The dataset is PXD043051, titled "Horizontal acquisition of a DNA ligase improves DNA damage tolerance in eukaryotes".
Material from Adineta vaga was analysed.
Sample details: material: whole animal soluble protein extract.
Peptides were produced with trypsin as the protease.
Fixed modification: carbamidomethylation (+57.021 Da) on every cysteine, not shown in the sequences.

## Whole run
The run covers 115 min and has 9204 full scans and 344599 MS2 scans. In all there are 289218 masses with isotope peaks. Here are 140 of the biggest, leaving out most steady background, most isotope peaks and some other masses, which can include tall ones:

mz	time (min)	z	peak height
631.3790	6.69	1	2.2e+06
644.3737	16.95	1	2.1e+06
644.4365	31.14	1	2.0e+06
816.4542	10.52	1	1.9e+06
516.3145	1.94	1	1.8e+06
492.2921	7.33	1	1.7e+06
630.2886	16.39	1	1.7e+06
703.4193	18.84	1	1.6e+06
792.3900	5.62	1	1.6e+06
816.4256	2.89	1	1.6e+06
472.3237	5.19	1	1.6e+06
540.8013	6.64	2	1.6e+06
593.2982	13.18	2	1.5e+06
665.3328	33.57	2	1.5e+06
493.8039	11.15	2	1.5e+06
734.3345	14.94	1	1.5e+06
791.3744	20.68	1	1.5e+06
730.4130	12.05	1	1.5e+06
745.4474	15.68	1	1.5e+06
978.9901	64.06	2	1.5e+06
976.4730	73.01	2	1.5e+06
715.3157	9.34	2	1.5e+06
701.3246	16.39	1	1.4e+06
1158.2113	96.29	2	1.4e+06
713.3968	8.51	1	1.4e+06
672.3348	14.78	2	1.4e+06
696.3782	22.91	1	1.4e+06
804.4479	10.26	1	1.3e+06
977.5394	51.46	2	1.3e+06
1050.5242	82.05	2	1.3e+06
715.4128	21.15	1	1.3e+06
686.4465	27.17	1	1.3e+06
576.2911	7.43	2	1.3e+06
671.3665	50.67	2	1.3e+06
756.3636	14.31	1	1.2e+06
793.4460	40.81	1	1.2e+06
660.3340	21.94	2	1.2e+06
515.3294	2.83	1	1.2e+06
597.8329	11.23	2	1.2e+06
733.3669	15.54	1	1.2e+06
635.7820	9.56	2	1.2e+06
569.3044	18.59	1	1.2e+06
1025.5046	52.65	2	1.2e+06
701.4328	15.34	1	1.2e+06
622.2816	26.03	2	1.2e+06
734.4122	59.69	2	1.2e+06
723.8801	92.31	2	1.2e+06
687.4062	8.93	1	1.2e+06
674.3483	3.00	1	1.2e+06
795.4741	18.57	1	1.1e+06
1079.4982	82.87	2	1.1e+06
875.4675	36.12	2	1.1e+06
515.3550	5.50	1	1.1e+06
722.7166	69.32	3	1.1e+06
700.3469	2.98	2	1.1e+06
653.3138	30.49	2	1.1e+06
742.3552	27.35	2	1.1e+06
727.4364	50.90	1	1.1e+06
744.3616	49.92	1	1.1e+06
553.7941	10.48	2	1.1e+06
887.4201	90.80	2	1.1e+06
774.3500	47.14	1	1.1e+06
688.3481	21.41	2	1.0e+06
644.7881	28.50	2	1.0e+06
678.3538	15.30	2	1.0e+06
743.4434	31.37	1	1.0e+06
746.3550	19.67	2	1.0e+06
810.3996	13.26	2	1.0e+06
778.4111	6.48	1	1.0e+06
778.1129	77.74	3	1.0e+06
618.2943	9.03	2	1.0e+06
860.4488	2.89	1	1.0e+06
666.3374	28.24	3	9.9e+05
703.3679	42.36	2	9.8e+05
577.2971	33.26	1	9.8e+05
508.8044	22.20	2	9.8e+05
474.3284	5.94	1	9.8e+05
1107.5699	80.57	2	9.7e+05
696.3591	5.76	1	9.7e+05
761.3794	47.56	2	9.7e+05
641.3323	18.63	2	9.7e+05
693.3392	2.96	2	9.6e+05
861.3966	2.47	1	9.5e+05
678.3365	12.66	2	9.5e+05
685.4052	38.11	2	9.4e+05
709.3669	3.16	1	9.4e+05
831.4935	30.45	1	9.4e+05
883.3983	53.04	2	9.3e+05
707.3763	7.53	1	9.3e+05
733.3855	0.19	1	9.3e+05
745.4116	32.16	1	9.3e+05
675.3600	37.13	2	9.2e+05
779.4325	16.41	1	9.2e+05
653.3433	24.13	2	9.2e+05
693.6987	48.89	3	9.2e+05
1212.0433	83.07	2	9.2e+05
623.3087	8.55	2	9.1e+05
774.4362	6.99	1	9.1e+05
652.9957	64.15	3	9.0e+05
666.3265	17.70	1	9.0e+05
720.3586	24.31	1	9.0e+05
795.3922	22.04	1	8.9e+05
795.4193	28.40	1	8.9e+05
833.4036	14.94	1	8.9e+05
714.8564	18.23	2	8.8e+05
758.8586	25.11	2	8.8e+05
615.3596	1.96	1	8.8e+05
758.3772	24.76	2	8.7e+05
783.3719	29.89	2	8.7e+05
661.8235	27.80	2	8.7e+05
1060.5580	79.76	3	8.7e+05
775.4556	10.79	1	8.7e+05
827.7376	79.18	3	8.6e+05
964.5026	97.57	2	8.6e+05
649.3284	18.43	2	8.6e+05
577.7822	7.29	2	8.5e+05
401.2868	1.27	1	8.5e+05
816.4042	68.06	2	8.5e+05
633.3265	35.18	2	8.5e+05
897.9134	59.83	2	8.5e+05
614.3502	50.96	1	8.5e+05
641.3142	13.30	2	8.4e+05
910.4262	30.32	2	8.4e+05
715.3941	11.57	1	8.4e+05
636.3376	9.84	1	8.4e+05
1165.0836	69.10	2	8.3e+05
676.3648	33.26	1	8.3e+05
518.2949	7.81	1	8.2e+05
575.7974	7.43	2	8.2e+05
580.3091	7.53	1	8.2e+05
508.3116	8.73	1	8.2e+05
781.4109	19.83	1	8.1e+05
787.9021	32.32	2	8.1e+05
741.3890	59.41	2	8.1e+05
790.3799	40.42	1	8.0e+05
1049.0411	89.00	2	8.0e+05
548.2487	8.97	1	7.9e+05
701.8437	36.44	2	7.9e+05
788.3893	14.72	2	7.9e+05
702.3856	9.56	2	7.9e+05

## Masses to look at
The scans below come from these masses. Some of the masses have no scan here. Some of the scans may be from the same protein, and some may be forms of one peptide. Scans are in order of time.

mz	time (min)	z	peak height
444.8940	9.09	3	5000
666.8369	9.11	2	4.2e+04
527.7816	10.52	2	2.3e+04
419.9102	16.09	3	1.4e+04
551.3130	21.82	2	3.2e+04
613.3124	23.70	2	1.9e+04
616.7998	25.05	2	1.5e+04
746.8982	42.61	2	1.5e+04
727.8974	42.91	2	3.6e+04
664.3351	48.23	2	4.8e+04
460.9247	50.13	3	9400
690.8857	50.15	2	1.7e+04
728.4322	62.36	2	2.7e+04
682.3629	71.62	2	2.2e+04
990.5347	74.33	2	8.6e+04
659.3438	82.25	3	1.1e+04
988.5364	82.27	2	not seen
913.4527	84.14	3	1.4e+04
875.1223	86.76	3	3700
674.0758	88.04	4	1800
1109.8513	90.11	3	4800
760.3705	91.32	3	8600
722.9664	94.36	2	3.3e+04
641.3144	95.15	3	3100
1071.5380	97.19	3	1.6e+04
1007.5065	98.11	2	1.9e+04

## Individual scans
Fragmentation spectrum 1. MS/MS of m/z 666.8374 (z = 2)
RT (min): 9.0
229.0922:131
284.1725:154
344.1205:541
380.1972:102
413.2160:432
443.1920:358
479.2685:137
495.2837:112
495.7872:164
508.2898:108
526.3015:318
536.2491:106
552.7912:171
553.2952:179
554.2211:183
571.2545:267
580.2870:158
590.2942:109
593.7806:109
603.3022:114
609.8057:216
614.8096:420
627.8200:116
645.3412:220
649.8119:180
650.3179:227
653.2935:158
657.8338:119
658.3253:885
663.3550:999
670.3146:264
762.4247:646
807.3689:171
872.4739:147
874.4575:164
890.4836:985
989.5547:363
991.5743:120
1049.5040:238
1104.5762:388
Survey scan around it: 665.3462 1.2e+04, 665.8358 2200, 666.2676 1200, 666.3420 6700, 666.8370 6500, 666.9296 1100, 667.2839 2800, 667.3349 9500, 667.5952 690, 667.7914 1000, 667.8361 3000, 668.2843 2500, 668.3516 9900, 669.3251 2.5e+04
Best match: NNDVQVHIEHK (99%)
Protein: Eukaryotic translation initiation factor 3 subunit A (BJG266_LOCUS3009, A0A813QP23, Adineta steineri)
Peaks accounted for: b2+ = 229.0922, y2+ = 284.1725, b3+ = 344.1205, y3+ = 413.2160, b4+ = 443.1920, y8++ = 495.2837, y4-H2O+ = 508.2898, y4+ = 526.3015, y9++ = 552.7912, y9++ isotope = 553.2952, b5-NH3+ = 554.2211, b5+ = 571.2545, b10++ = 593.7806, y10++ = 609.8057, y5-H2O+ = 645.3412, b6-NH3+ = 653.2935, prec-H2O++ = 657.8338, prec-NH3++ = 658.3253, y5+ = 663.3550, b6+ = 670.3146, y6+ = 762.4247, b7+ = 807.3689, y7-H2O+ = 872.4739, y7+ = 890.4836, y8+ = 989.5547, b9+ = 1049.5040, y9+ = 1104.5762

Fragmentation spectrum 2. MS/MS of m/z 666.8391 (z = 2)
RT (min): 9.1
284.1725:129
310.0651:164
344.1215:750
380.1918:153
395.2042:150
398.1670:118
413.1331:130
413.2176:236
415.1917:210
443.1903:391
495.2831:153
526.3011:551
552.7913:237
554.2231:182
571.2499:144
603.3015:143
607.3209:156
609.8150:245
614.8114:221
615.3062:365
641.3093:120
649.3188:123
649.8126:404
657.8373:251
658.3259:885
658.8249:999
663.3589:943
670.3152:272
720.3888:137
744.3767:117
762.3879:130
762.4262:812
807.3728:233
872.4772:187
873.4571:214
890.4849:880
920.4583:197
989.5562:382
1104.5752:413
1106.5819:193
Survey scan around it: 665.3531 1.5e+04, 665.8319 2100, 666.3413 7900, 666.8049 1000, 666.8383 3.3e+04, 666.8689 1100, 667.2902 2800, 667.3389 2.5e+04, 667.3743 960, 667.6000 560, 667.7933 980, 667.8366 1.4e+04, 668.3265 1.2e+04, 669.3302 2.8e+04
Same precursor as scan 1 and at about the same time. Recurring here: that scan's y5+, y6+, y7+, y8+, y8++, y9+, y9++ and y10++.
Best match: NNDVQVHIEHK (99%)
Protein: Eukaryotic translation initiation factor 3 subunit A (BJG266_LOCUS3009, A0A813QP23, Adineta steineri)
Peaks accounted for: y2+ = 284.1725, b3+ = 344.1215, HIE internal = 380.1918, y3-H2O+ = 395.2042, y3+ = 413.2176, a4+ = 415.1917, b4+ = 443.1903, y8++ = 495.2831, y4+ = 526.3011, y9++ = 552.7913, b5-NH3+ = 554.2231, b5+ = 571.2499, y10++ = 609.8150, prec-H2O++ = 657.8373, prec-NH3++ = 658.3259, prec-NH3++ isotope = 658.8249, y5+ = 663.3589, b6+ = 670.3152, y6+ = 762.4262, b7+ = 807.3728, y7-H2O+ = 872.4772, y7-NH3+ = 873.4571, y7+ = 890.4849, b8+ = 920.4583, y8+ = 989.5562, y9+ = 1104.5752

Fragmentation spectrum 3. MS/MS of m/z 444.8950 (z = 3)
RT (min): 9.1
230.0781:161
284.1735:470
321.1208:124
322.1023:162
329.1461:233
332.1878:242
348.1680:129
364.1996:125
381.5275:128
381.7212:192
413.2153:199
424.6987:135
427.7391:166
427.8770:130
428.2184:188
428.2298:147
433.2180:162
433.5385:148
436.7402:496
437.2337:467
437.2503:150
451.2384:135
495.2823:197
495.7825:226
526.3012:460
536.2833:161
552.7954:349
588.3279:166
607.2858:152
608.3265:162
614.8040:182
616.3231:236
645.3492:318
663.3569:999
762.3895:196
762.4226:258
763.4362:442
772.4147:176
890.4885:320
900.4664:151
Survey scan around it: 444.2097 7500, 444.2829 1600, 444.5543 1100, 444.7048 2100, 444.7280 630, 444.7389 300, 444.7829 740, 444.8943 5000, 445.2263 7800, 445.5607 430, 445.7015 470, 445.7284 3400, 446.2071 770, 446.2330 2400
The same neutral mass as scan 2, at another charge and at about the same time. The peaks in common include scan 2's y2+, y3+, y4+, y5+, y6+, y7+, y8++ and y9++.
Best match: NNDVQVHIEHK (99%)
Protein: Eukaryotic translation initiation factor 3 subunit A (BJG266_LOCUS3009, A0A813QP23, Adineta steineri)
Peaks accounted for: ND internal = 230.0781, y2+ = 284.1735, NDV internal = 329.1461, y5++ = 332.1878, y6++ = 381.7212, y3+ = 413.2153, y7-H2O++ = 436.7402, y7-NH3++ = 437.2337, y8++ = 495.2823, y8++ isotope = 495.7825, y4+ = 526.3012, y9++ = 552.7954, y5-H2O+ = 645.3492, y5+ = 663.3569, y6+ = 762.4226, y7+ = 890.4885

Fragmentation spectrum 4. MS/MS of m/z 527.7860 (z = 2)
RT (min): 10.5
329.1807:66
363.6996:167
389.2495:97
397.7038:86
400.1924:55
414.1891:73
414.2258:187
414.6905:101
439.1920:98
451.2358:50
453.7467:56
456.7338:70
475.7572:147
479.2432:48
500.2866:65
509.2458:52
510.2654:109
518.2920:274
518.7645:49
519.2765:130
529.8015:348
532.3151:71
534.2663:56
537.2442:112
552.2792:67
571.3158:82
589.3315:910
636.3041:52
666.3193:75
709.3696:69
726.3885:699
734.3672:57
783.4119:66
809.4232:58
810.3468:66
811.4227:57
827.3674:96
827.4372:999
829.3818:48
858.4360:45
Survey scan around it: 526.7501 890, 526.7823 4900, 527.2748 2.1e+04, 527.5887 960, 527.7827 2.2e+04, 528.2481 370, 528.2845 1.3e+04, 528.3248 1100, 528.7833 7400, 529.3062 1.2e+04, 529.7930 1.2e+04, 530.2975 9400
Best match: NITHAELTR (99%)
Protein: Eukaryotic translation initiation factor 3 subunit A (BJG266_LOCUS3009, A0A813QP23, Adineta steineri)
Peaks accounted for: b3+ = 329.1807, y6++ = 363.6996, y3+ = 389.2495, y7++ = 414.2258, THAE internal = 439.1920, y4-H2O+ = 500.2866, y4+ = 518.2920, prec-NH3++ = 519.2765, y5-H2O+ = 571.3158, y5+ = 589.3315, b6+ = 666.3193, y6-NH3+ = 709.3696, y6+ = 726.3885, y7-H2O+ = 809.4232, y7+ = 827.4372

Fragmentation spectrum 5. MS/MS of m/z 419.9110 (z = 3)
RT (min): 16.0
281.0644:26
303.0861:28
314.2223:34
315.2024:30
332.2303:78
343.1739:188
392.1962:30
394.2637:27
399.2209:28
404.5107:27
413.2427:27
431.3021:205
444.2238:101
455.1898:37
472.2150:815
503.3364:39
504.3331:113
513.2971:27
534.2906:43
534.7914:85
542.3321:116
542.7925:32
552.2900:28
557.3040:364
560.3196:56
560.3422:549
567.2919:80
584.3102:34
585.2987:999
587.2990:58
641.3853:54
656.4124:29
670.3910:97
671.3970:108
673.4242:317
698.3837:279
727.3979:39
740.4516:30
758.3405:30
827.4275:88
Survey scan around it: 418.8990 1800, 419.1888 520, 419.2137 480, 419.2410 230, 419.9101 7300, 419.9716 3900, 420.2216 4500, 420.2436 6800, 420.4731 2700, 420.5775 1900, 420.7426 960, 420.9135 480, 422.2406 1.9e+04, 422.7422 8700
Best match: RADELIEVGKK (99%)
Protein: Eukaryotic translation initiation factor 3 subunit A (BJG266_LOCUS3009, A0A813QP23, Adineta steineri)
Peaks accounted for: y3-NH3+ = 315.2024, y3+ = 332.2303, b3+ = 343.1739, y4+ = 431.3021, a4+ = 444.2238, b4-NH3+ = 455.1898, b4+ = 472.2150, y5-H2O+ = 542.3321, y10-NH3++ = 542.7925, a5+ = 557.3040, y5+ = 560.3422, b5-H2O+ = 567.2919, b5+ = 585.2987, a6+ = 670.3910, y6+ = 673.4242, b6+ = 698.3837, b7+ = 827.4275

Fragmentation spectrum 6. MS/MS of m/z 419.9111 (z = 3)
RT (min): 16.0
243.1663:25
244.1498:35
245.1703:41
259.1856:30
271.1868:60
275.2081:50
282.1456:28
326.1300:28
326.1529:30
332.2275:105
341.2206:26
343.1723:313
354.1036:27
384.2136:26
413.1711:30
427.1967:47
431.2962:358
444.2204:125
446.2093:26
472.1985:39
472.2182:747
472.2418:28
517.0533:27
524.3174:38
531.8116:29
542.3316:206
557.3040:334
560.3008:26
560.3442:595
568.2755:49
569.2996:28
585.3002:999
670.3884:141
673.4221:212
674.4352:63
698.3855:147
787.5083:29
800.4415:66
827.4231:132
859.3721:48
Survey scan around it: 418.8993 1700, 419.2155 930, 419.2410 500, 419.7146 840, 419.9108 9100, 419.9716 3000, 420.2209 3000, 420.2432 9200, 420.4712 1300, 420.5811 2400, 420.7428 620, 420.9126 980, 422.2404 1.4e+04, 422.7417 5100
The same precursor as scan 5 and at about the same time. Recurring here: that scan's b4+, b5+, b6+, b7+, y3+, y4+, y5+ and y6+.
Best match: RADELIEVGKK (99%)
Protein: Eukaryotic translation initiation factor 3 subunit A (BJG266_LOCUS3009, A0A813QP23, Adineta steineri)
Peaks accounted for: y2+ = 275.2081, y3+ = 332.2275, b3+ = 343.1723, y4+ = 431.2962, a4+ = 444.2204, b4+ = 472.2182, y5-H2O+ = 542.3316, a5+ = 557.3040, y5+ = 560.3442, b5-NH3+ = 568.2755, b5+ = 585.3002, a6+ = 670.3884, y6+ = 673.4221, b6+ = 698.3855, b7+ = 827.4231

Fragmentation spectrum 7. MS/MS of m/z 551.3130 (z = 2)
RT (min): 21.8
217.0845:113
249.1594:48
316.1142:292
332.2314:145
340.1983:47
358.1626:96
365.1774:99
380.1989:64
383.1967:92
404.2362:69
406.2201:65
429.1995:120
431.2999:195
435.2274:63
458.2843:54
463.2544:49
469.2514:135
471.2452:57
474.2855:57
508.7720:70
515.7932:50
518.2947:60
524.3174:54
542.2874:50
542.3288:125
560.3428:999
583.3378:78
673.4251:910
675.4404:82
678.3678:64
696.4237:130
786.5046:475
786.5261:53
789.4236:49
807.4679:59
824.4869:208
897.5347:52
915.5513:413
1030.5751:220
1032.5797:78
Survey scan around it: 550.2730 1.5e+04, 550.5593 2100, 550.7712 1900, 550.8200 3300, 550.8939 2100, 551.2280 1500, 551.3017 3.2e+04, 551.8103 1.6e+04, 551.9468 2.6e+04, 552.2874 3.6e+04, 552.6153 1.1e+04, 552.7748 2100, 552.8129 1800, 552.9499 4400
Relative to scan 5, the neutral mass is about 156.10 Da lighter. Shared peaks include that scan's y3+, y4+, y5+ and y6+. Moved by the same mass: scan 5's b4+ to 316.1142 (b3+ here), b5+ to 429.1995 (b4+ here), b6+ to 542.2874 (b5+ here).
Best match: ADELIEVGKK (99%)
Protein: Eukaryotic translation initiation factor 3 subunit A (BJG266_LOCUS3009, A0A813QP23, Adineta steineri)
Peaks accounted for: b3+ = 316.1142, y3+ = 332.2314, DEL internal = 358.1626, b4+ = 429.1995, y4+ = 431.2999, y8++ = 458.2843, b9-H2O++ = 469.2514, DELI internal = 471.2452, y9++ = 515.7932, b5+ = 542.2874, y5-H2O+ = 542.3288, y5+ = 560.3428, y6+ = 673.4251, y7+ = 786.5046, y8-H2O+ = 897.5347, y8+ = 915.5513, y9+ = 1030.5751

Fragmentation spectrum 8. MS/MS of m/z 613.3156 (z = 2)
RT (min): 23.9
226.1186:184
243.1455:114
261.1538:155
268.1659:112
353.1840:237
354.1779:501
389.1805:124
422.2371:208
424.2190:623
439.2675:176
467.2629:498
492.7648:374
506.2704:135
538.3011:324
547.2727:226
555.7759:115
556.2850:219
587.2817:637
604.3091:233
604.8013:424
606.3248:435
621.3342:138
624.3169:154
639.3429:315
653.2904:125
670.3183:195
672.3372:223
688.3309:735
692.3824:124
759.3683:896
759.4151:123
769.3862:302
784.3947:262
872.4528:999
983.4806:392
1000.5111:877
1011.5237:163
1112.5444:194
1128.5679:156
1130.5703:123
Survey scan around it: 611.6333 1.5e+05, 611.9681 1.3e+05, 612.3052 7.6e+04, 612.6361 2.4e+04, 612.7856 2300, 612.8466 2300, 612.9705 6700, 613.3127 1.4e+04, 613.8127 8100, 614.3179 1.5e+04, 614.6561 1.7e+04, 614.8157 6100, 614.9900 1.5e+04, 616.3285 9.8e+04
Best match: PQQLATYYNK (99%)
Protein: Eukaryotic translation initiation factor 3 subunit A (BJG266_LOCUS3009, A0A813QP23, Adineta steineri)
Peaks accounted for: b2+ = 226.1186, y2-H2O+ = 243.1455, y2+ = 261.1538, b3+ = 354.1779, y3+ = 424.2190, a4+ = 439.2675, b4+ = 467.2629, b5+ = 538.3011, y4+ = 587.2817, prec-H2O++ = 604.3091, prec-NH3++ = 604.8013, b6-H2O+ = 621.3342, b6+ = 639.3429, y5-H2O+ = 670.3183, y5+ = 688.3309, y6+ = 759.3683, b7-H2O+ = 784.3947, y7+ = 872.4528, y8-NH3+ = 983.4806, y8+ = 1000.5111, y9+ = 1128.5679

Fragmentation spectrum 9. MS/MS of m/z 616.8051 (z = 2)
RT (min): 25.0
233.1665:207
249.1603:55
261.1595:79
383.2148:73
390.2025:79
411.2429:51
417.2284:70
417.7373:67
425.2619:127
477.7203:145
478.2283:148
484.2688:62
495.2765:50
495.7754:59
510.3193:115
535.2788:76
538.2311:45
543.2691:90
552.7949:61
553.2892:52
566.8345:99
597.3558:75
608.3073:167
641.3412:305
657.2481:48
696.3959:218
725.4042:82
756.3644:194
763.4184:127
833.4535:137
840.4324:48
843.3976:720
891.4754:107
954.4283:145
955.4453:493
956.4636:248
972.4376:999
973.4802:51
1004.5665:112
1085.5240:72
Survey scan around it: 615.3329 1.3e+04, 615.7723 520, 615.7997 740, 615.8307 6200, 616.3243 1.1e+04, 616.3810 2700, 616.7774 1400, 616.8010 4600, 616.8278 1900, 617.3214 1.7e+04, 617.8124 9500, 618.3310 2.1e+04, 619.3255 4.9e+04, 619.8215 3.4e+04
Best match: FLESDTDHLR (99%)
Protein: Pre-mRNA-splicing factor 38 (XAT740_LOCUS34914, A0A815M1U2, Adineta ricciae)
Peaks accounted for: a2+ = 233.1665, b2+ = 261.1595, b3+ = 390.2025, y3+ = 425.2619, y8-H2O++ = 477.7203, y9++ = 543.2691, y5+ = 641.3412, y6+ = 756.3644, y7+ = 843.3976, y8-H2O+ = 954.4283, y8+ = 972.4376, y9+ = 1085.5240

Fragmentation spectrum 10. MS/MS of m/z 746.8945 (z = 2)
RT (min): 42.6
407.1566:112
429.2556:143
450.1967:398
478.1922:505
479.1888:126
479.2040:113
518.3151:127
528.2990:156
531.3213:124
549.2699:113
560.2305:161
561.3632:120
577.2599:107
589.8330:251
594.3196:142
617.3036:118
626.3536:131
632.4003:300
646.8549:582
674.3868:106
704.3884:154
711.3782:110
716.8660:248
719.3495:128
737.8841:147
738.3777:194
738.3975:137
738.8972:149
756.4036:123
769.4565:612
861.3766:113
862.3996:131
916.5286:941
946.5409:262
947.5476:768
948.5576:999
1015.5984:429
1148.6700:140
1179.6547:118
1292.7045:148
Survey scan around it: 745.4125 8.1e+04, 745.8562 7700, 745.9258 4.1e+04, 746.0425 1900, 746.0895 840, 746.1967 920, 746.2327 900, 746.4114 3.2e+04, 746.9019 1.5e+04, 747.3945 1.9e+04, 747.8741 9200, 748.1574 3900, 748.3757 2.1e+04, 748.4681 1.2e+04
Best match: AENYVFHATTVLK (99%)
Protein: Eukaryotic translation initiation factor 3 subunit A (BJG266_LOCUS3009, A0A813QP23, Adineta steineri)
Peaks accounted for: ENY internal = 407.1566, a4+ = 450.1967, b4+ = 478.1922, a5+ = 549.2699, y5+ = 561.3632, b5+ = 577.2599, y10++ = 589.8330, b11++ = 617.3036, y6+ = 632.4003, y11++ = 646.8549, y12++ = 711.3782, prec-H2O++ = 737.8841, prec-NH3++ = 738.3777, y7+ = 769.4565, y8+ = 916.5286, y9+ = 1015.5984, y11+ = 1292.7045

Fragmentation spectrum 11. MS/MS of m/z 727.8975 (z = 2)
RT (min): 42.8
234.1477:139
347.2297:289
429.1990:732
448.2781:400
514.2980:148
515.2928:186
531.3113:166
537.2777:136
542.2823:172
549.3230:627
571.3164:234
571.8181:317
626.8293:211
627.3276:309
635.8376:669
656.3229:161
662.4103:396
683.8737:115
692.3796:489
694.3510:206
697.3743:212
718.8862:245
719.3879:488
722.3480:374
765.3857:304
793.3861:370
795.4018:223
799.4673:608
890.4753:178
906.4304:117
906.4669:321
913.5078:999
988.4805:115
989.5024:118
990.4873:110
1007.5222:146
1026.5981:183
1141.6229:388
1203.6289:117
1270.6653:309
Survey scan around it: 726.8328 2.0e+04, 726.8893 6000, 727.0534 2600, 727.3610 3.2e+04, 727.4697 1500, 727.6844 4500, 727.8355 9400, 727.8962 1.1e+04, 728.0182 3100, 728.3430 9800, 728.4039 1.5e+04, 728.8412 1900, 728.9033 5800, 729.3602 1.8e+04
Best match: AVEDIHQLTTISK (95%); AVEDIQHLTTISK (5%)
Protein: Eukaryotic translation initiation factor 3 subunit A (BJG266_LOCUS3009, A0A813QP23, Adineta steineri)
Peaks accounted for (first sequence): y2+ = 234.1477, y3+ = 347.2297, y4+ = 448.2781, y5-H2O+ = 531.3113, y5+ = 549.3230, y6+ = 662.4103, y12++ = 692.3796, prec-H2O++ = 718.8862, prec-NH3++ = 719.3879, a7+ = 765.3857, b7+ = 793.3861, b8+ = 906.4669, b9-H2O+ = 989.5024, b9-NH3+ = 990.4873, b9+ = 1007.5222

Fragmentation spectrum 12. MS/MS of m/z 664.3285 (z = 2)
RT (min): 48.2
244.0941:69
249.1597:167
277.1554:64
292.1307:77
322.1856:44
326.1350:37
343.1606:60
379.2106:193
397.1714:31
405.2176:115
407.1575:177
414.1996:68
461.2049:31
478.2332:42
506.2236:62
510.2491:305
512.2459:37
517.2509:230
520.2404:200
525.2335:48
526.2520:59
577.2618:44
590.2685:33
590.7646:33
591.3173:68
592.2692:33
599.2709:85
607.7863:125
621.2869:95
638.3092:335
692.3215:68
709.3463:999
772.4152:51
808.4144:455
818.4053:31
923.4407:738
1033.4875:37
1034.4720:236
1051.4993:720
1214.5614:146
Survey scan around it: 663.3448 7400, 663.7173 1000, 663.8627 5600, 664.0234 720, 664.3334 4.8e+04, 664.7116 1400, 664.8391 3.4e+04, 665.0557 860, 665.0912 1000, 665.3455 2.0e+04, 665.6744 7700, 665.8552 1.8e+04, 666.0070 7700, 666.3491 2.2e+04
Best match: IYQDVAQMGFR (99%)
Protein: Eukaryotic translation initiation factor 3 subunit A (BJG266_LOCUS3009, A0A813QP23, Adineta steineri)
Peaks accounted for: QD internal = 244.0941, a2+ = 249.1597, b2+ = 277.1554, YQ internal = 292.1307, y2+ = 322.1856, QDV internal = 343.1606, y3+ = 379.2106, b3+ = 405.2176, YQD internal = 407.1575, QDVA internal = 414.1996, YQDV internal = 506.2236, y4+ = 510.2491, y9-H2O++ = 517.2509, b4+ = 520.2404, y9++ = 526.2520, y10-NH3++ = 599.2709, y10++ = 607.7863, y5-NH3+ = 621.2869, y5+ = 638.3092, y6-NH3+ = 692.3215, y6+ = 709.3463, y7+ = 808.4144, b7+ = 818.4053, y8+ = 923.4407, y9-H2O+ = 1033.4875, y9-NH3+ = 1034.4720, y9+ = 1051.4993, y10+ = 1214.5614

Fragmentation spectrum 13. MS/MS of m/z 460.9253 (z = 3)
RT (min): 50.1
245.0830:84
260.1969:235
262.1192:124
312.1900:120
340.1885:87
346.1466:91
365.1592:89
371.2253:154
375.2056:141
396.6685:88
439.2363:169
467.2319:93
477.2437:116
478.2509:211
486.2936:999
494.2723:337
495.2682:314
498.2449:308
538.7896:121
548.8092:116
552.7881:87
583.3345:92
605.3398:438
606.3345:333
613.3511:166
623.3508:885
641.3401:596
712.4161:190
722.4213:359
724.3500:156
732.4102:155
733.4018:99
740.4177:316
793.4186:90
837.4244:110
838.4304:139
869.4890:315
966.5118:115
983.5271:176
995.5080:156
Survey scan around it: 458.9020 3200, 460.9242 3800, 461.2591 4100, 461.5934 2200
Best match: QGVLNFVHPELK (99%)
Protein: Eukaryotic translation initiation factor 3 subunit A (BJG266_LOCUS3009, A0A813QP23, Adineta steineri)
Peaks accounted for: y2+ = 260.1969, NF internal = 262.1192, PEL internal = 340.1885, y3-H2O+ = 371.2253, LNF internal = 375.2056, b8-H2O++ = 439.2363, HPEL internal = 477.2437, y4+ = 486.2936, b5-H2O+ = 494.2723, NFVH internal = 498.2449, y9++ = 548.8092, y5-H2O+ = 605.3398, y5-NH3+ = 606.3345, y5+ = 623.3508, b6-H2O+ = 641.3401, y6+ = 722.4213, b7-H2O+ = 740.4177, y7+ = 869.4890, y8-NH3+ = 966.5118, y8+ = 983.5271

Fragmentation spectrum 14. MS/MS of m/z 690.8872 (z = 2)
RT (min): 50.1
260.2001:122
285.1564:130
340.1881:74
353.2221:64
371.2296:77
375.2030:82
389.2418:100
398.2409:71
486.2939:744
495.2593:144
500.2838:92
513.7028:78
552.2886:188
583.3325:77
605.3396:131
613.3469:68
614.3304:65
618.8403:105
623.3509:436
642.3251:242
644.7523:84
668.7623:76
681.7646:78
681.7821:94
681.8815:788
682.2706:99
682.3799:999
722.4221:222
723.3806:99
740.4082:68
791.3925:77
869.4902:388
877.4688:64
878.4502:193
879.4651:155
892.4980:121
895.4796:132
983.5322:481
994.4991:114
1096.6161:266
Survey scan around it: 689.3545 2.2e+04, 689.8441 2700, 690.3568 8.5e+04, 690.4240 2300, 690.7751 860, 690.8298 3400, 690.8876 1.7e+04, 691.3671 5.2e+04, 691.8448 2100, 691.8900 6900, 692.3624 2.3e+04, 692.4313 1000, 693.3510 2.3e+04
The same neutral mass as scan 13, at another charge and at about the same time. The peaks in common include that scan's y2+, y4+, y5+, y6+, y7+ and y8+.
Best match: QGVLNFVHPELK (99%)
Protein: Eukaryotic translation initiation factor 3 subunit A (BJG266_LOCUS3009, A0A813QP23, Adineta steineri)
Peaks accounted for: y2+ = 260.2001, b3+ = 285.1564, PEL internal = 340.1881, y3-H2O+ = 371.2296, LNF internal = 375.2030, y3+ = 389.2418, b4+ = 398.2409, y4+ = 486.2939, b5-NH3+ = 495.2593, b10-H2O++ = 552.2886, y5-H2O+ = 605.3396, y5+ = 623.3509, b6-NH3+ = 642.3251, prec-H2O++ = 681.8815, prec-NH3++ = 682.3799, y6+ = 722.4221, b7-H2O+ = 740.4082, y7+ = 869.4902, b8-H2O+ = 877.4688, b8-NH3+ = 878.4502, b8+ = 895.4796, y8+ = 983.5322, y9+ = 1096.6161

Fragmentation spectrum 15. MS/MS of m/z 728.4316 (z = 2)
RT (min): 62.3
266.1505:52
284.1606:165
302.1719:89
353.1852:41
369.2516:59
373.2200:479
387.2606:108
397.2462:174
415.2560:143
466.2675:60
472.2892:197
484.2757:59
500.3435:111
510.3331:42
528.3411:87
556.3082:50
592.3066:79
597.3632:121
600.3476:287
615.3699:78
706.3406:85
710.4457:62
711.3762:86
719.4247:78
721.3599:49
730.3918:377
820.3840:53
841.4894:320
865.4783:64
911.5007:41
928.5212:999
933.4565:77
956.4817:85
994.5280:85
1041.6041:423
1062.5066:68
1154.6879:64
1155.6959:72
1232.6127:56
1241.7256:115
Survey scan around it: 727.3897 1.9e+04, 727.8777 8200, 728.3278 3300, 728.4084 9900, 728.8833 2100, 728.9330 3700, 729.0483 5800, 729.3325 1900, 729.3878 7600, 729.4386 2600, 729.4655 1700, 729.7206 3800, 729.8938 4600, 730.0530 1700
Best match: LTSLLSLQQVPTR (99%)
Protein: Eukaryotic translation initiation factor 3 subunit A (BJG266_LOCUS3009, A0A813QP23, Adineta steineri)
Peaks accounted for: b3-H2O+ = 284.1606, b3+ = 302.1719, y3+ = 373.2200, a4+ = 387.2606, b4-H2O+ = 397.2462, b4+ = 415.2560, y4+ = 472.2892, a5+ = 500.3435, b5-H2O+ = 510.3331, b5+ = 528.3411, b6-H2O+ = 597.3632, y5+ = 600.3476, b6+ = 615.3699, b7-H2O+ = 710.4457, y6-NH3+ = 711.3762, prec-H2O++ = 719.4247, y7+ = 841.4894, y8-NH3+ = 911.5007, y8+ = 928.5212, y9+ = 1041.6041, y10+ = 1154.6879, y10+ isotope = 1155.6959, y11+ = 1241.7256

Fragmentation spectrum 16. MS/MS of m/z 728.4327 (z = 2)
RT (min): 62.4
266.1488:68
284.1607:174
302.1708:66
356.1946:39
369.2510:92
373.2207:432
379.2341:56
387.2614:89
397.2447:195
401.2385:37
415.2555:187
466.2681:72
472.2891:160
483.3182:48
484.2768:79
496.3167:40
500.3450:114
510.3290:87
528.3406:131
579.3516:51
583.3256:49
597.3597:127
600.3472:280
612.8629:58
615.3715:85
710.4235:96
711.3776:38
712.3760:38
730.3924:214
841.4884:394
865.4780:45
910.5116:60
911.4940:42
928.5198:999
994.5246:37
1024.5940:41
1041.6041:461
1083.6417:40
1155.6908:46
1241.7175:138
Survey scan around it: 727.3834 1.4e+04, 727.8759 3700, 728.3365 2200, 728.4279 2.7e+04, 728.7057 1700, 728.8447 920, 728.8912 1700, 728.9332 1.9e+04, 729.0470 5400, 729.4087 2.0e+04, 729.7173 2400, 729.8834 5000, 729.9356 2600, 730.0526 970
The same precursor as scan 15 and at about the same time. Shared peaks include scan 15's b6+, y3+, y4+, y5+, y7+, y8+, y9+ and y11+.
Best match: LTSLLSLQQVPTR (99%)
Protein: Eukaryotic translation initiation factor 3 subunit A (BJG266_LOCUS3009, A0A813QP23, Adineta steineri)
Peaks accounted for: b3-H2O+ = 284.1607, b3+ = 302.1708, y3-NH3+ = 356.1946, y3+ = 373.2207, a4+ = 387.2614, b4-H2O+ = 397.2447, SLLS internal = 401.2385, b4+ = 415.2555, y4+ = 472.2891, a5+ = 500.3450, b5-H2O+ = 510.3290, b5+ = 528.3406, y5-NH3+ = 583.3256, b6-H2O+ = 597.3597, y5+ = 600.3472, b6+ = 615.3715, y6-NH3+ = 711.3776, y7+ = 841.4884, y8-H2O+ = 910.5116, y8-NH3+ = 911.4940, y8+ = 928.5198, y9+ = 1041.6041, b10+ = 1083.6417, y11+ = 1241.7175

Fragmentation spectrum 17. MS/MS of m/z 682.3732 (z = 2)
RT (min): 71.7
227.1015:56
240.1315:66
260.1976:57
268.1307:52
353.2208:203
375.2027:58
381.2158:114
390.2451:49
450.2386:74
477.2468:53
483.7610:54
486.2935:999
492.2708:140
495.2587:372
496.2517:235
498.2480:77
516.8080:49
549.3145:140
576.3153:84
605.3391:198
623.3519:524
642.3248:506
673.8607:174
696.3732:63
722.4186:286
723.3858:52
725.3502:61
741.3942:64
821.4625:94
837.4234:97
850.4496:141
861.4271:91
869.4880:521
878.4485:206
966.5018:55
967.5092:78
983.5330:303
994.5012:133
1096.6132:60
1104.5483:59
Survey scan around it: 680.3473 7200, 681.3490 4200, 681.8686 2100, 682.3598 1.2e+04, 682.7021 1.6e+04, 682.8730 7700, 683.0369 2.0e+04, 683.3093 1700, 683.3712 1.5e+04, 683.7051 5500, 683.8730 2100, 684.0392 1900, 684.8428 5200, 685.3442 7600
Compared with scan 13, this peptide measures about 17.02 Da lighter. Shared peaks include that scan's y2+, y4+, y5+, y6+, y7+ and y8+.
Best match: [-17.0265]-QGVLNFVHPELK (99%)
Protein: Eukaryotic translation initiation factor 3 subunit A (BJG266_LOCUS3009, A0A813QP23, Adineta steineri)
Peaks accounted for: PE internal = 227.1015, a3+ = 240.1315, y2+ = 260.1976, b3+ = 268.1307, a4+ = 353.2208, LNF internal = 375.2027, b4+ = 381.2158, b5-H2O+ = 477.2468, y8-NH3++ = 483.7610, y4+ = 486.2935, y8++ = 492.2708, b5+ = 495.2587, NFVH internal = 498.2480, y5-H2O+ = 605.3391, y5+ = 623.3519, b6+ = 642.3248, prec-NH3++ = 673.8607, y6+ = 722.4186, b7-H2O+ = 723.3858, b7+ = 741.3942, b8-NH3+ = 861.4271, y7+ = 869.4880, b8+ = 878.4485, y8-NH3+ = 966.5018, y8+ = 983.5330, y9+ = 1096.6132, b10+ = 1104.5483

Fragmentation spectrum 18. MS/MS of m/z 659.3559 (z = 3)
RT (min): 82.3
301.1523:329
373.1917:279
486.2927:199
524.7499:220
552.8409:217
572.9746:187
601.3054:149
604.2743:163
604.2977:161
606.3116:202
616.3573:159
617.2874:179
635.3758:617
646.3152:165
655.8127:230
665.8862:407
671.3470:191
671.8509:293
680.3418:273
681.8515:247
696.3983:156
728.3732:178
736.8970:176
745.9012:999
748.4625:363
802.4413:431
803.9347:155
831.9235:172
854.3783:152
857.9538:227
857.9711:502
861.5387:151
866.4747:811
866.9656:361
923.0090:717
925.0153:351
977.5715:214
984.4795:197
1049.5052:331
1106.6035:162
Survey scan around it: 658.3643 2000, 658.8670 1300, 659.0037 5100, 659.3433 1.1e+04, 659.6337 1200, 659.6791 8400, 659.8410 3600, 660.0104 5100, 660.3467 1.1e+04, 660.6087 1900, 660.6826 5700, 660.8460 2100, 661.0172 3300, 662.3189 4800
Best match: MLQICPEKDIIVEFIK (99%)
Protein: Pre-mRNA-splicing factor 38 (XAT740_LOCUS34914, A0A815M1U2, Adineta ricciae)
Peaks accounted for: b3+ = 373.1917, y9++ = 552.8409, y5+ = 635.3758, b5+ = 646.3152, y11++ = 665.8862, b11++ = 671.3470, b11++ isotope = 671.8509, PEKDII internal = 696.3983, y12-H2O++ = 736.8970, y12++ = 745.9012, y6+ = 748.4625, y13++ = 802.4413, b7-H2O+ = 854.3783, y14-NH3++ = 857.9538, y7+ = 861.5387, y14++ = 866.4747, y15++ = 923.0090

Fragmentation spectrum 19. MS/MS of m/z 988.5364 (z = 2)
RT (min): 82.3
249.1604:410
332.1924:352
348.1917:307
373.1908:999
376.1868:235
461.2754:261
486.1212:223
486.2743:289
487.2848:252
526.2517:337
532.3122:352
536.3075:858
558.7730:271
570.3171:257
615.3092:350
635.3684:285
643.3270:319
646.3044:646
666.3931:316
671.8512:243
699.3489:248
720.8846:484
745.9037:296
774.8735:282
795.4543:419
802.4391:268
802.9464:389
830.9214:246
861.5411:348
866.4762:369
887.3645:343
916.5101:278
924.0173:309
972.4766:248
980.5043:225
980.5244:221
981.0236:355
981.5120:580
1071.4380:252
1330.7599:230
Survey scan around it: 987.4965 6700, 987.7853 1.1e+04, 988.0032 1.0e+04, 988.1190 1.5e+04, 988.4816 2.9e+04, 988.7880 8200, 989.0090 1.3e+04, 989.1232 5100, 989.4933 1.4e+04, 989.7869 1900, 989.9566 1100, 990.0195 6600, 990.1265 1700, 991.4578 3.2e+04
Same neutral mass as scan 18, in a different charge state and at about the same time. Recurring here: that scan's b3+, b5+, y5+, y7+, y12++, y13++ and y14++.
Best match: MLQICPEKDIIVEFIK (90%)
Protein: Pre-mRNA-splicing factor 38 (XAT740_LOCUS34914, A0A815M1U2, Adineta ricciae)
Peaks accounted for: b3+ = 373.1908, VEF internal = 376.1868, b4+ = 486.2743, y4+ = 536.3075, y5+ = 635.3684, b5+ = 646.3044, b12++ = 720.8846, y12++ = 745.9037, y13++ = 802.4391, y13++ isotope = 802.9464, y7+ = 861.5411, y14++ = 866.4762, y11+ = 1330.7599

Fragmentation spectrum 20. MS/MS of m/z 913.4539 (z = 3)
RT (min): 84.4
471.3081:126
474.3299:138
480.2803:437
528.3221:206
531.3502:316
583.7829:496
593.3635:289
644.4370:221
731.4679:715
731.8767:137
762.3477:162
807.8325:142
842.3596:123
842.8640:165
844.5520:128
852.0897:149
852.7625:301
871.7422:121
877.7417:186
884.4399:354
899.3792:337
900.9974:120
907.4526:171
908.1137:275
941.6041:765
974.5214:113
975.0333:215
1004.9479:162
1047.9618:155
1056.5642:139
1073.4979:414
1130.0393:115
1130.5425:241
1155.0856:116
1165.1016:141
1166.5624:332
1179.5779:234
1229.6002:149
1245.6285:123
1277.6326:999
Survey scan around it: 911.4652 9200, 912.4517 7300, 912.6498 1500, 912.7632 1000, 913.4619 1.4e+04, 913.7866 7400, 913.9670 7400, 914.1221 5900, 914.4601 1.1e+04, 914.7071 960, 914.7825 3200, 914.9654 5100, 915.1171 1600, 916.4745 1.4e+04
Best match: SPPVVLWHGMGDSCCNPLSLGTIIK (99%)
Protein: Pre-mRNA-splicing factor 38 (XAT740_LOCUS34914, A0A815M1U2, Adineta ricciae)
Peaks accounted for: y9++ = 471.3081, y4+ = 474.3299, b5+ = 480.2803, y10++ = 528.3221, y5+ = 531.3502, b6+ = 593.3635, y6+ = 644.4370, y7+ = 731.4679, y13++ = 731.8767, b14++ = 762.3477, b15++ = 842.3596, b15++ isotope = 842.8640, y8+ = 844.5520, y23+++ = 852.0897, y24+++ = 884.4399, b16++ = 899.3792, prec-H2O+++ = 907.4526, y9+ = 941.6041, b19++ = 1047.9618, y19++ = 1073.4979, y20++ = 1130.0393, y20++ isotope = 1130.5425, y21++ = 1179.5779, y23++ = 1277.6326

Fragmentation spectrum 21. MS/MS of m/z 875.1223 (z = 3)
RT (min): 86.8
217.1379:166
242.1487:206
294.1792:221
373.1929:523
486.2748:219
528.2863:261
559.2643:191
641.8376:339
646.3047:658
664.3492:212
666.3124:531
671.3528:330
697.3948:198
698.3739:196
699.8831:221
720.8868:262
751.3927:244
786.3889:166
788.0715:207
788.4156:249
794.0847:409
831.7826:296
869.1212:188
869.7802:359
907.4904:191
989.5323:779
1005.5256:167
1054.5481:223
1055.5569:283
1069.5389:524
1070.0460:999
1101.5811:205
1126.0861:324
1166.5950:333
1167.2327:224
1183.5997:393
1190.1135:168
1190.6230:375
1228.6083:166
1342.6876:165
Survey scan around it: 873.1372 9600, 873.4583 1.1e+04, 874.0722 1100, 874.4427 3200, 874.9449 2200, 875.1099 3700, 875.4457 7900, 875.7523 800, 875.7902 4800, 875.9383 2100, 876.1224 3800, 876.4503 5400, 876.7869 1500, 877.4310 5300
Against scan 19, this peptide measures about 647.29 Da heavier. Recurring here: scan 19's b3+, b4+, b5+ and b12++. Moved by the same mass, divided by the ion's charge: that scan's y4+ to 1183.5997 (y9+ here), y12++ to 1069.5389 (y17++ here), y13++ to 1126.0861 (y18++ here), y14++ to 1190.1135 (y19++ here).
Best match: MLQICPEKDIIVEFIKNEEFK (99%)
Protein: Pre-mRNA-splicing factor 38 (XAT740_LOCUS34914, A0A815M1U2, Adineta ricciae)
Peaks accounted for: a2+ = 217.1379, LQ internal = 242.1487, y2+ = 294.1792, b3+ = 373.1929, b4+ = 486.2748, y10++ = 641.8376, b5+ = 646.3047, y5+ = 666.3124, b11++ = 671.3528, y11++ = 698.3739, b12++ = 720.8868, prec-H2O+++ = 869.1212, y7+ = 907.4904, y16++ = 989.5323, y8+ = 1054.5481, y8+ isotope = 1055.5569, y17++ = 1069.5389, y17++ isotope = 1070.0460, y18++ = 1126.0861, y9-NH3+ = 1166.5950, y9+ = 1183.5997, y19++ = 1190.1135, y19++ isotope = 1190.6230, b10+ = 1228.6083

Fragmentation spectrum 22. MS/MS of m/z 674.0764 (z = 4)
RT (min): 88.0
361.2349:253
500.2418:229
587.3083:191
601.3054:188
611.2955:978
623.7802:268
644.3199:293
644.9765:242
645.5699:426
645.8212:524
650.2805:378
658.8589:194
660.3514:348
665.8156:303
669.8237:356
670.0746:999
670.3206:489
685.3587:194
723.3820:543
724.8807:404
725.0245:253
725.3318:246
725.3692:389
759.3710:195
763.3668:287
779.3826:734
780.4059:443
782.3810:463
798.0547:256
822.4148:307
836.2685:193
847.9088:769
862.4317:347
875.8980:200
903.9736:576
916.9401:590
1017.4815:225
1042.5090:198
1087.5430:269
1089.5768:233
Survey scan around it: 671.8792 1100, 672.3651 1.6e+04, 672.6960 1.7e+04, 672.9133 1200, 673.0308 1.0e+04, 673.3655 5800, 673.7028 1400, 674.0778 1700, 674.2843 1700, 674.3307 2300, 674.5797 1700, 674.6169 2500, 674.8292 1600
Best match: NDKYELVHMDEFIDELLREER (90%)
Protein: Pre-mRNA-splicing factor 38 (XAT740_LOCUS34914, A0A815M1U2, Adineta ricciae)
Peaks accounted for: b8++ = 500.2418, y14+++ = 611.2955, y15+++ = 644.3199, y20++++ = 645.5699, y20++++ isotope = 645.8212, b5+ = 650.2805, y10++ = 660.3514, prec-NH3++++ = 669.8237, prec-NH3++++ isotope = 670.0746, prec-NH3++++ 2nd isotope = 670.3206, y5-NH3+ = 685.3587, y11++ = 724.8807, y17+++ = 725.0245, b6+ = 763.3668, y18+++ = 779.3826, y12++ = 782.3810, y13++ = 847.9088, b7+ = 862.4317, y8-NH3+ = 1042.5090

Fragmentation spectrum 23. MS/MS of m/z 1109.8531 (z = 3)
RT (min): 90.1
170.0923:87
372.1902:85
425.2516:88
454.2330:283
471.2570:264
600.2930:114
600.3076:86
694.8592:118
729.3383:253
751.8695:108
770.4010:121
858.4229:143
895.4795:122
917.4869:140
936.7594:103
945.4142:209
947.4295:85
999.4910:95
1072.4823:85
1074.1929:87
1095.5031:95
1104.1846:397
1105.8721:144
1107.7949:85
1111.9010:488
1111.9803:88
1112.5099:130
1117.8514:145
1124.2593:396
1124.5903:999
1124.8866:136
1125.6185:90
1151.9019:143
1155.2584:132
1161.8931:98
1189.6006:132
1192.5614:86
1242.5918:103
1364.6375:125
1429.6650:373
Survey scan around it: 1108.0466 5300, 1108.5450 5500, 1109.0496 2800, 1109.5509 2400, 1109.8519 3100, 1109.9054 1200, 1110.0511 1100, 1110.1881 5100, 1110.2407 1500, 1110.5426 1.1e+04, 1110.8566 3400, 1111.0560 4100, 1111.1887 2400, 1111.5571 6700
Best match: IGSNVEEDTANGFFMNVNHQIDYACQLLK (90%)
Protein: a variant or close relative of Pre-mRNA-splicing factor 38 (XAT740_LOCUS34914, A0A815M1U2, Adineta ricciae)
Peaks accounted for: b4+ = 372.1902, b5-NH3+ = 454.2330, b5+ = 471.2570, b6+ = 600.2930, y11++ = 694.8592, b7+ = 729.3383, y12++ = 751.8695, y14++ = 858.4229, y7+ = 895.4795, b9+ = 945.4142, prec-NH3+++ = 1104.1846, y21++ = 1242.5918, y23++ = 1364.6375

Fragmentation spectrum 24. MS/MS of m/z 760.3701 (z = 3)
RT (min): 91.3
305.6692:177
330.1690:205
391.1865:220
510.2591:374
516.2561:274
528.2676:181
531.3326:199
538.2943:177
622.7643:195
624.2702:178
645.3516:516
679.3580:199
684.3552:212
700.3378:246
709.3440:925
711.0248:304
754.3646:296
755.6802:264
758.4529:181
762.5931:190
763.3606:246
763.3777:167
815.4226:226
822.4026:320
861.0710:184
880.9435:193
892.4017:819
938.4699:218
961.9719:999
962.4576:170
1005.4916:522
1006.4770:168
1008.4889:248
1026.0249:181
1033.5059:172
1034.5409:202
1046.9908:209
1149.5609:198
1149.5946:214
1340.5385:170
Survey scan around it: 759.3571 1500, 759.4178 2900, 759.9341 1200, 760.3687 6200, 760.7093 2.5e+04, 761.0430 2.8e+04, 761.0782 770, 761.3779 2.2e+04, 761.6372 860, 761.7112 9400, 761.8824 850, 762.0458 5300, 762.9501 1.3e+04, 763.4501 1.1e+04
Best match: NDKYELVHMDEFIDELLR (90%)
Protein: Pre-mRNA-splicing factor 38 (XAT740_LOCUS34914, A0A815M1U2, Adineta ricciae)
Peaks accounted for: y5+ = 645.3516, y11-H2O++ = 700.3378, y11++ = 709.3440, prec-H2O+++ = 754.3646, y6+ = 758.4529, b6+ = 763.3606, y13++ = 815.4226, y8+ = 1034.5409, y9+ = 1149.5946

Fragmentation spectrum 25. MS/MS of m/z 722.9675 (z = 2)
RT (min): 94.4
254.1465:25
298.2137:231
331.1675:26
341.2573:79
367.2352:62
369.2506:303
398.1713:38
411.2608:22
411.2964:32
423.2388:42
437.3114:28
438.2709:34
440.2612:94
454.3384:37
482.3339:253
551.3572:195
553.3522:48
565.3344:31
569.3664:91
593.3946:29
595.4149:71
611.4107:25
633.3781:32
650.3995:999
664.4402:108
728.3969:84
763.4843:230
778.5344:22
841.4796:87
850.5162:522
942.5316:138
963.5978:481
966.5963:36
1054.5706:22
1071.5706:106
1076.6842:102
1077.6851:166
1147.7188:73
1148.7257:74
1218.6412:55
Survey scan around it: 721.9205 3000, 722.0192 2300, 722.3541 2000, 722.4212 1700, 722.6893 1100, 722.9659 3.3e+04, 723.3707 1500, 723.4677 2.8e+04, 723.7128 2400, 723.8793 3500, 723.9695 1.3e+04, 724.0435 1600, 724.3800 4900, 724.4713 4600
Best match: ALLAILSIPLPAPR (99%)
Protein: Eukaryotic translation initiation factor 3 subunit A (BJG266_LOCUS3009, A0A813QP23, Adineta steineri)
Peaks accounted for: b3+ = 298.2137, a4+ = 341.2573, b4+ = 369.2506, LSIP internal = 411.2608, LLAI internal = 411.2964, y4-NH3+ = 423.2388, y4+ = 440.2612, a5+ = 454.3384, b5+ = 482.3339, y5+ = 553.3522, b6+ = 595.4149, y6-NH3+ = 633.3781, y6+ = 650.3995, b7-H2O+ = 664.4402, y7+ = 763.4843, y8+ = 850.5162, y9+ = 963.5978, y10+ = 1076.6842, y11+ = 1147.7188, y11+ isotope = 1148.7257
Further peaks fit a co-eluting peptide: DIFETIYYAALK [z=2] - y5+ = 565.3344, y6+ = 728.3969, y7+ = 841.4796, y8+ = 942.5316, y9+ = 1071.5706, y10+ = 1218.6412

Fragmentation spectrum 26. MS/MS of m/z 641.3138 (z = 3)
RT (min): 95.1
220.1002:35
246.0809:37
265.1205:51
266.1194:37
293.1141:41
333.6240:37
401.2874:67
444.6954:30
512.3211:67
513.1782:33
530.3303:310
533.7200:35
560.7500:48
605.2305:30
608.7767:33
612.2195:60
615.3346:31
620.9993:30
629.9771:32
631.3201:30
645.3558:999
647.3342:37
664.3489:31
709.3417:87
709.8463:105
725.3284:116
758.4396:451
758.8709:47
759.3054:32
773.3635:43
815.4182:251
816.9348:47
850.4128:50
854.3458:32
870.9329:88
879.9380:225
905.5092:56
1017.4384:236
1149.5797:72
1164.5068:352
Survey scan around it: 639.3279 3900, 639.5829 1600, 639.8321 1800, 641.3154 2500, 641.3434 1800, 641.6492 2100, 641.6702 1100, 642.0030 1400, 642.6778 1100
Against scan 24, this peptide measures about 357.17 Da lighter. Recurring here: scan 24's y5+, y6+, y9+, y11++ and y13++.
Best match: YELVHMDEFIDELLR (99%)
Protein: Pre-mRNA-splicing factor 38 (XAT740_LOCUS34914, A0A815M1U2, Adineta ricciae)
Peaks accounted for: a2+ = 265.1205, b2+ = 293.1141, y3+ = 401.2874, b7++ = 444.6954, y4-H2O+ = 512.3211, HMDE internal = 513.1782, y4+ = 530.3303, y5+ = 645.3558, y11++ = 709.3417, y11++ isotope = 709.8463, y6+ = 758.4396, y12++ = 758.8709, b6+ = 773.3635, y13++ = 815.4182, y14-H2O++ = 870.9329, y14++ = 879.9380, y7+ = 905.5092, b8+ = 1017.4384, y9+ = 1149.5797, b9+ = 1164.5068

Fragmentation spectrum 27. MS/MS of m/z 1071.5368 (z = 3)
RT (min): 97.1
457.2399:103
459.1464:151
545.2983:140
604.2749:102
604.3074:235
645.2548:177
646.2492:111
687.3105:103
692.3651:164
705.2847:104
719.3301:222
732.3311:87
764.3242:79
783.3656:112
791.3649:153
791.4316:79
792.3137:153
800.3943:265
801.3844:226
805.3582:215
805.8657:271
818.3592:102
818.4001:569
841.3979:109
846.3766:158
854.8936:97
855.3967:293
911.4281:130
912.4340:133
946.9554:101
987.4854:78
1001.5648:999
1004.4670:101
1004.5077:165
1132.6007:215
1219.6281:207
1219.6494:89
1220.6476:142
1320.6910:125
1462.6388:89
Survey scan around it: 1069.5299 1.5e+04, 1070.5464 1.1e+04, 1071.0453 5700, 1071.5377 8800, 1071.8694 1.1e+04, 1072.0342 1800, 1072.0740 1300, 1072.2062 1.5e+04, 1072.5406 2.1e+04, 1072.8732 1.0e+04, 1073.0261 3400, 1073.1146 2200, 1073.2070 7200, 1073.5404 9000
Best match: no confident match

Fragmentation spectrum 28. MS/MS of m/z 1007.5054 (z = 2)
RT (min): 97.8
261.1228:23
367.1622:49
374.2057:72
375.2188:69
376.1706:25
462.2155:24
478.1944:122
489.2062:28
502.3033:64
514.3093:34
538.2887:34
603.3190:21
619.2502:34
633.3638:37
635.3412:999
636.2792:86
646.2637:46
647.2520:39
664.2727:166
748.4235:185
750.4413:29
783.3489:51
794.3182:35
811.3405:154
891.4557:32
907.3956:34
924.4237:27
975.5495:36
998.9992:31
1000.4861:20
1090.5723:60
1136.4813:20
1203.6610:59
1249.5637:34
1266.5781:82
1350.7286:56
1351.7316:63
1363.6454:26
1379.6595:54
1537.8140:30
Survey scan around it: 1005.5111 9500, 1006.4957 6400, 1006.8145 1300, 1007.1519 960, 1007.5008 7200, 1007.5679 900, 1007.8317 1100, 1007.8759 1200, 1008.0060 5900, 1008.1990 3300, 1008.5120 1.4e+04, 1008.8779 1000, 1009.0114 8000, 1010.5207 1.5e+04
Best match: FSDQWFIDNIIPYLKD (99%)
Protein: Pre-mRNA-splicing factor 38 (XAT740_LOCUS34914, A0A815M1U2, Adineta ricciae)
Peaks accounted for: PY internal = 261.1228, IPY internal = 374.2057, QWF internal = 462.2155, b4+ = 478.1944, PYLK internal = 502.3033, y4+ = 538.2887, y5+ = 635.3412, a5+ = 636.2792, b5-H2O+ = 646.2637, b5-NH3+ = 647.2520, b5+ = 664.2727, y6+ = 748.4235, a6+ = 783.3489, b6-NH3+ = 794.3182, b6+ = 811.3405, b7-NH3+ = 907.3956, b7+ = 924.4237, y8+ = 975.5495, y9+ = 1090.5723, y10+ = 1203.6610, b10+ = 1266.5781, y11+ = 1350.7286, y11+ isotope = 1351.7316, b11+ = 1379.6595

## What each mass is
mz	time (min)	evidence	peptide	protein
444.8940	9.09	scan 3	NNDVQVHIEHK	Eukaryotic translation initiation factor 3 subunit A (A0A813QP23)
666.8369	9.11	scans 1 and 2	NNDVQVHIEHK	Eukaryotic translation initiation factor 3 subunit A (A0A813QP23)
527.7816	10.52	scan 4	NITHAELTR	Eukaryotic translation initiation factor 3 subunit A (A0A813QP23)
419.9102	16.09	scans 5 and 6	RADELIEVGKK	Eukaryotic translation initiation factor 3 subunit A (A0A813QP23)
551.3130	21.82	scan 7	ADELIEVGKK	Eukaryotic translation initiation factor 3 subunit A (A0A813QP23)
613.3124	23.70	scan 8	PQQLATYYNK	Eukaryotic translation initiation factor 3 subunit A (A0A813QP23)
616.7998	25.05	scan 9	FLESDTDHLR	Pre-mRNA-splicing factor 38 (A0A815M1U2)
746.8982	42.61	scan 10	AENYVFHATTVLK	Eukaryotic translation initiation factor 3 subunit A (A0A813QP23)
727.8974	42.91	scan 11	AVEDIHQLTTISK	Eukaryotic translation initiation factor 3 subunit A (A0A813QP23)
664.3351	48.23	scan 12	IYQDVAQMGFR	Eukaryotic translation initiation factor 3 subunit A (A0A813QP23)
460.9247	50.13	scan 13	QGVLNFVHPELK	Eukaryotic translation initiation factor 3 subunit A (A0A813QP23)
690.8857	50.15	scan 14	QGVLNFVHPELK	Eukaryotic translation initiation factor 3 subunit A (A0A813QP23)
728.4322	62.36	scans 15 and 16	LTSLLSLQQVPTR	Eukaryotic translation initiation factor 3 subunit A (A0A813QP23)
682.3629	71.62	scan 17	[-17.0265]-QGVLNFVHPELK	Eukaryotic translation initiation factor 3 subunit A (A0A813QP23)
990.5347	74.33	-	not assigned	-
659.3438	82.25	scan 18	MLQICPEKDIIVEFIK	Pre-mRNA-splicing factor 38 (A0A815M1U2)
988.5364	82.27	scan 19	MLQICPEKDIIVEFIK	Pre-mRNA-splicing factor 38 (A0A815M1U2)
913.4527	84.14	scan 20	SPPVVLWHGMGDSCCNPLSLGTIIK	Pre-mRNA-splicing factor 38 (A0A815M1U2)
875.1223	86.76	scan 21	MLQICPEKDIIVEFIKNEEFK	Pre-mRNA-splicing factor 38 (A0A815M1U2)
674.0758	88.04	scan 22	NDKYELVHMDEFIDELLREER	Pre-mRNA-splicing factor 38 (A0A815M1U2)
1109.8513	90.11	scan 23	IGSNVEEDTANGFFMNVNHQIDYACQLLK	a variant or close relative of Pre-mRNA-splicing factor 38 (A0A815M1U2)
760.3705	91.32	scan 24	NDKYELVHMDEFIDELLR	Pre-mRNA-splicing factor 38 (A0A815M1U2)
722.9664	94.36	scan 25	ALLAILSIPLPAPR	Eukaryotic translation initiation factor 3 subunit A (A0A813QP23)
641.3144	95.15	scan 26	YELVHMDEFIDELLR	Pre-mRNA-splicing factor 38 (A0A815M1U2)
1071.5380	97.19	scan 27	not assigned	-
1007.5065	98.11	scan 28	FSDQWFIDNIIPYLKD	Pre-mRNA-splicing factor 38 (A0A815M1U2)

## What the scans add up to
- Scans 1, 2, 3, 4, 5, 6, 7, 8, 10, 11, 12, 13, 14, 15, 16, 17 and 25: 11 peptides of Eukaryotic translation initiation factor 3 subunit A (BJG266_LOCUS3009, A0A813QP23, Adineta steineri). These scans cover residues 12-22, 171-181, 250-262, 267-276, 284-296, 307-315, 320-333, 353-365, 375-386 and 473-483 of its 1164 residues.
- Scans 9, 18, 19, 20, 21, 22, 23, 24, 26 and 28: 9 peptides of Pre-mRNA-splicing factor 38 (XAT740_LOCUS34914, A0A815M1U2, Adineta ricciae) or of its close relatives.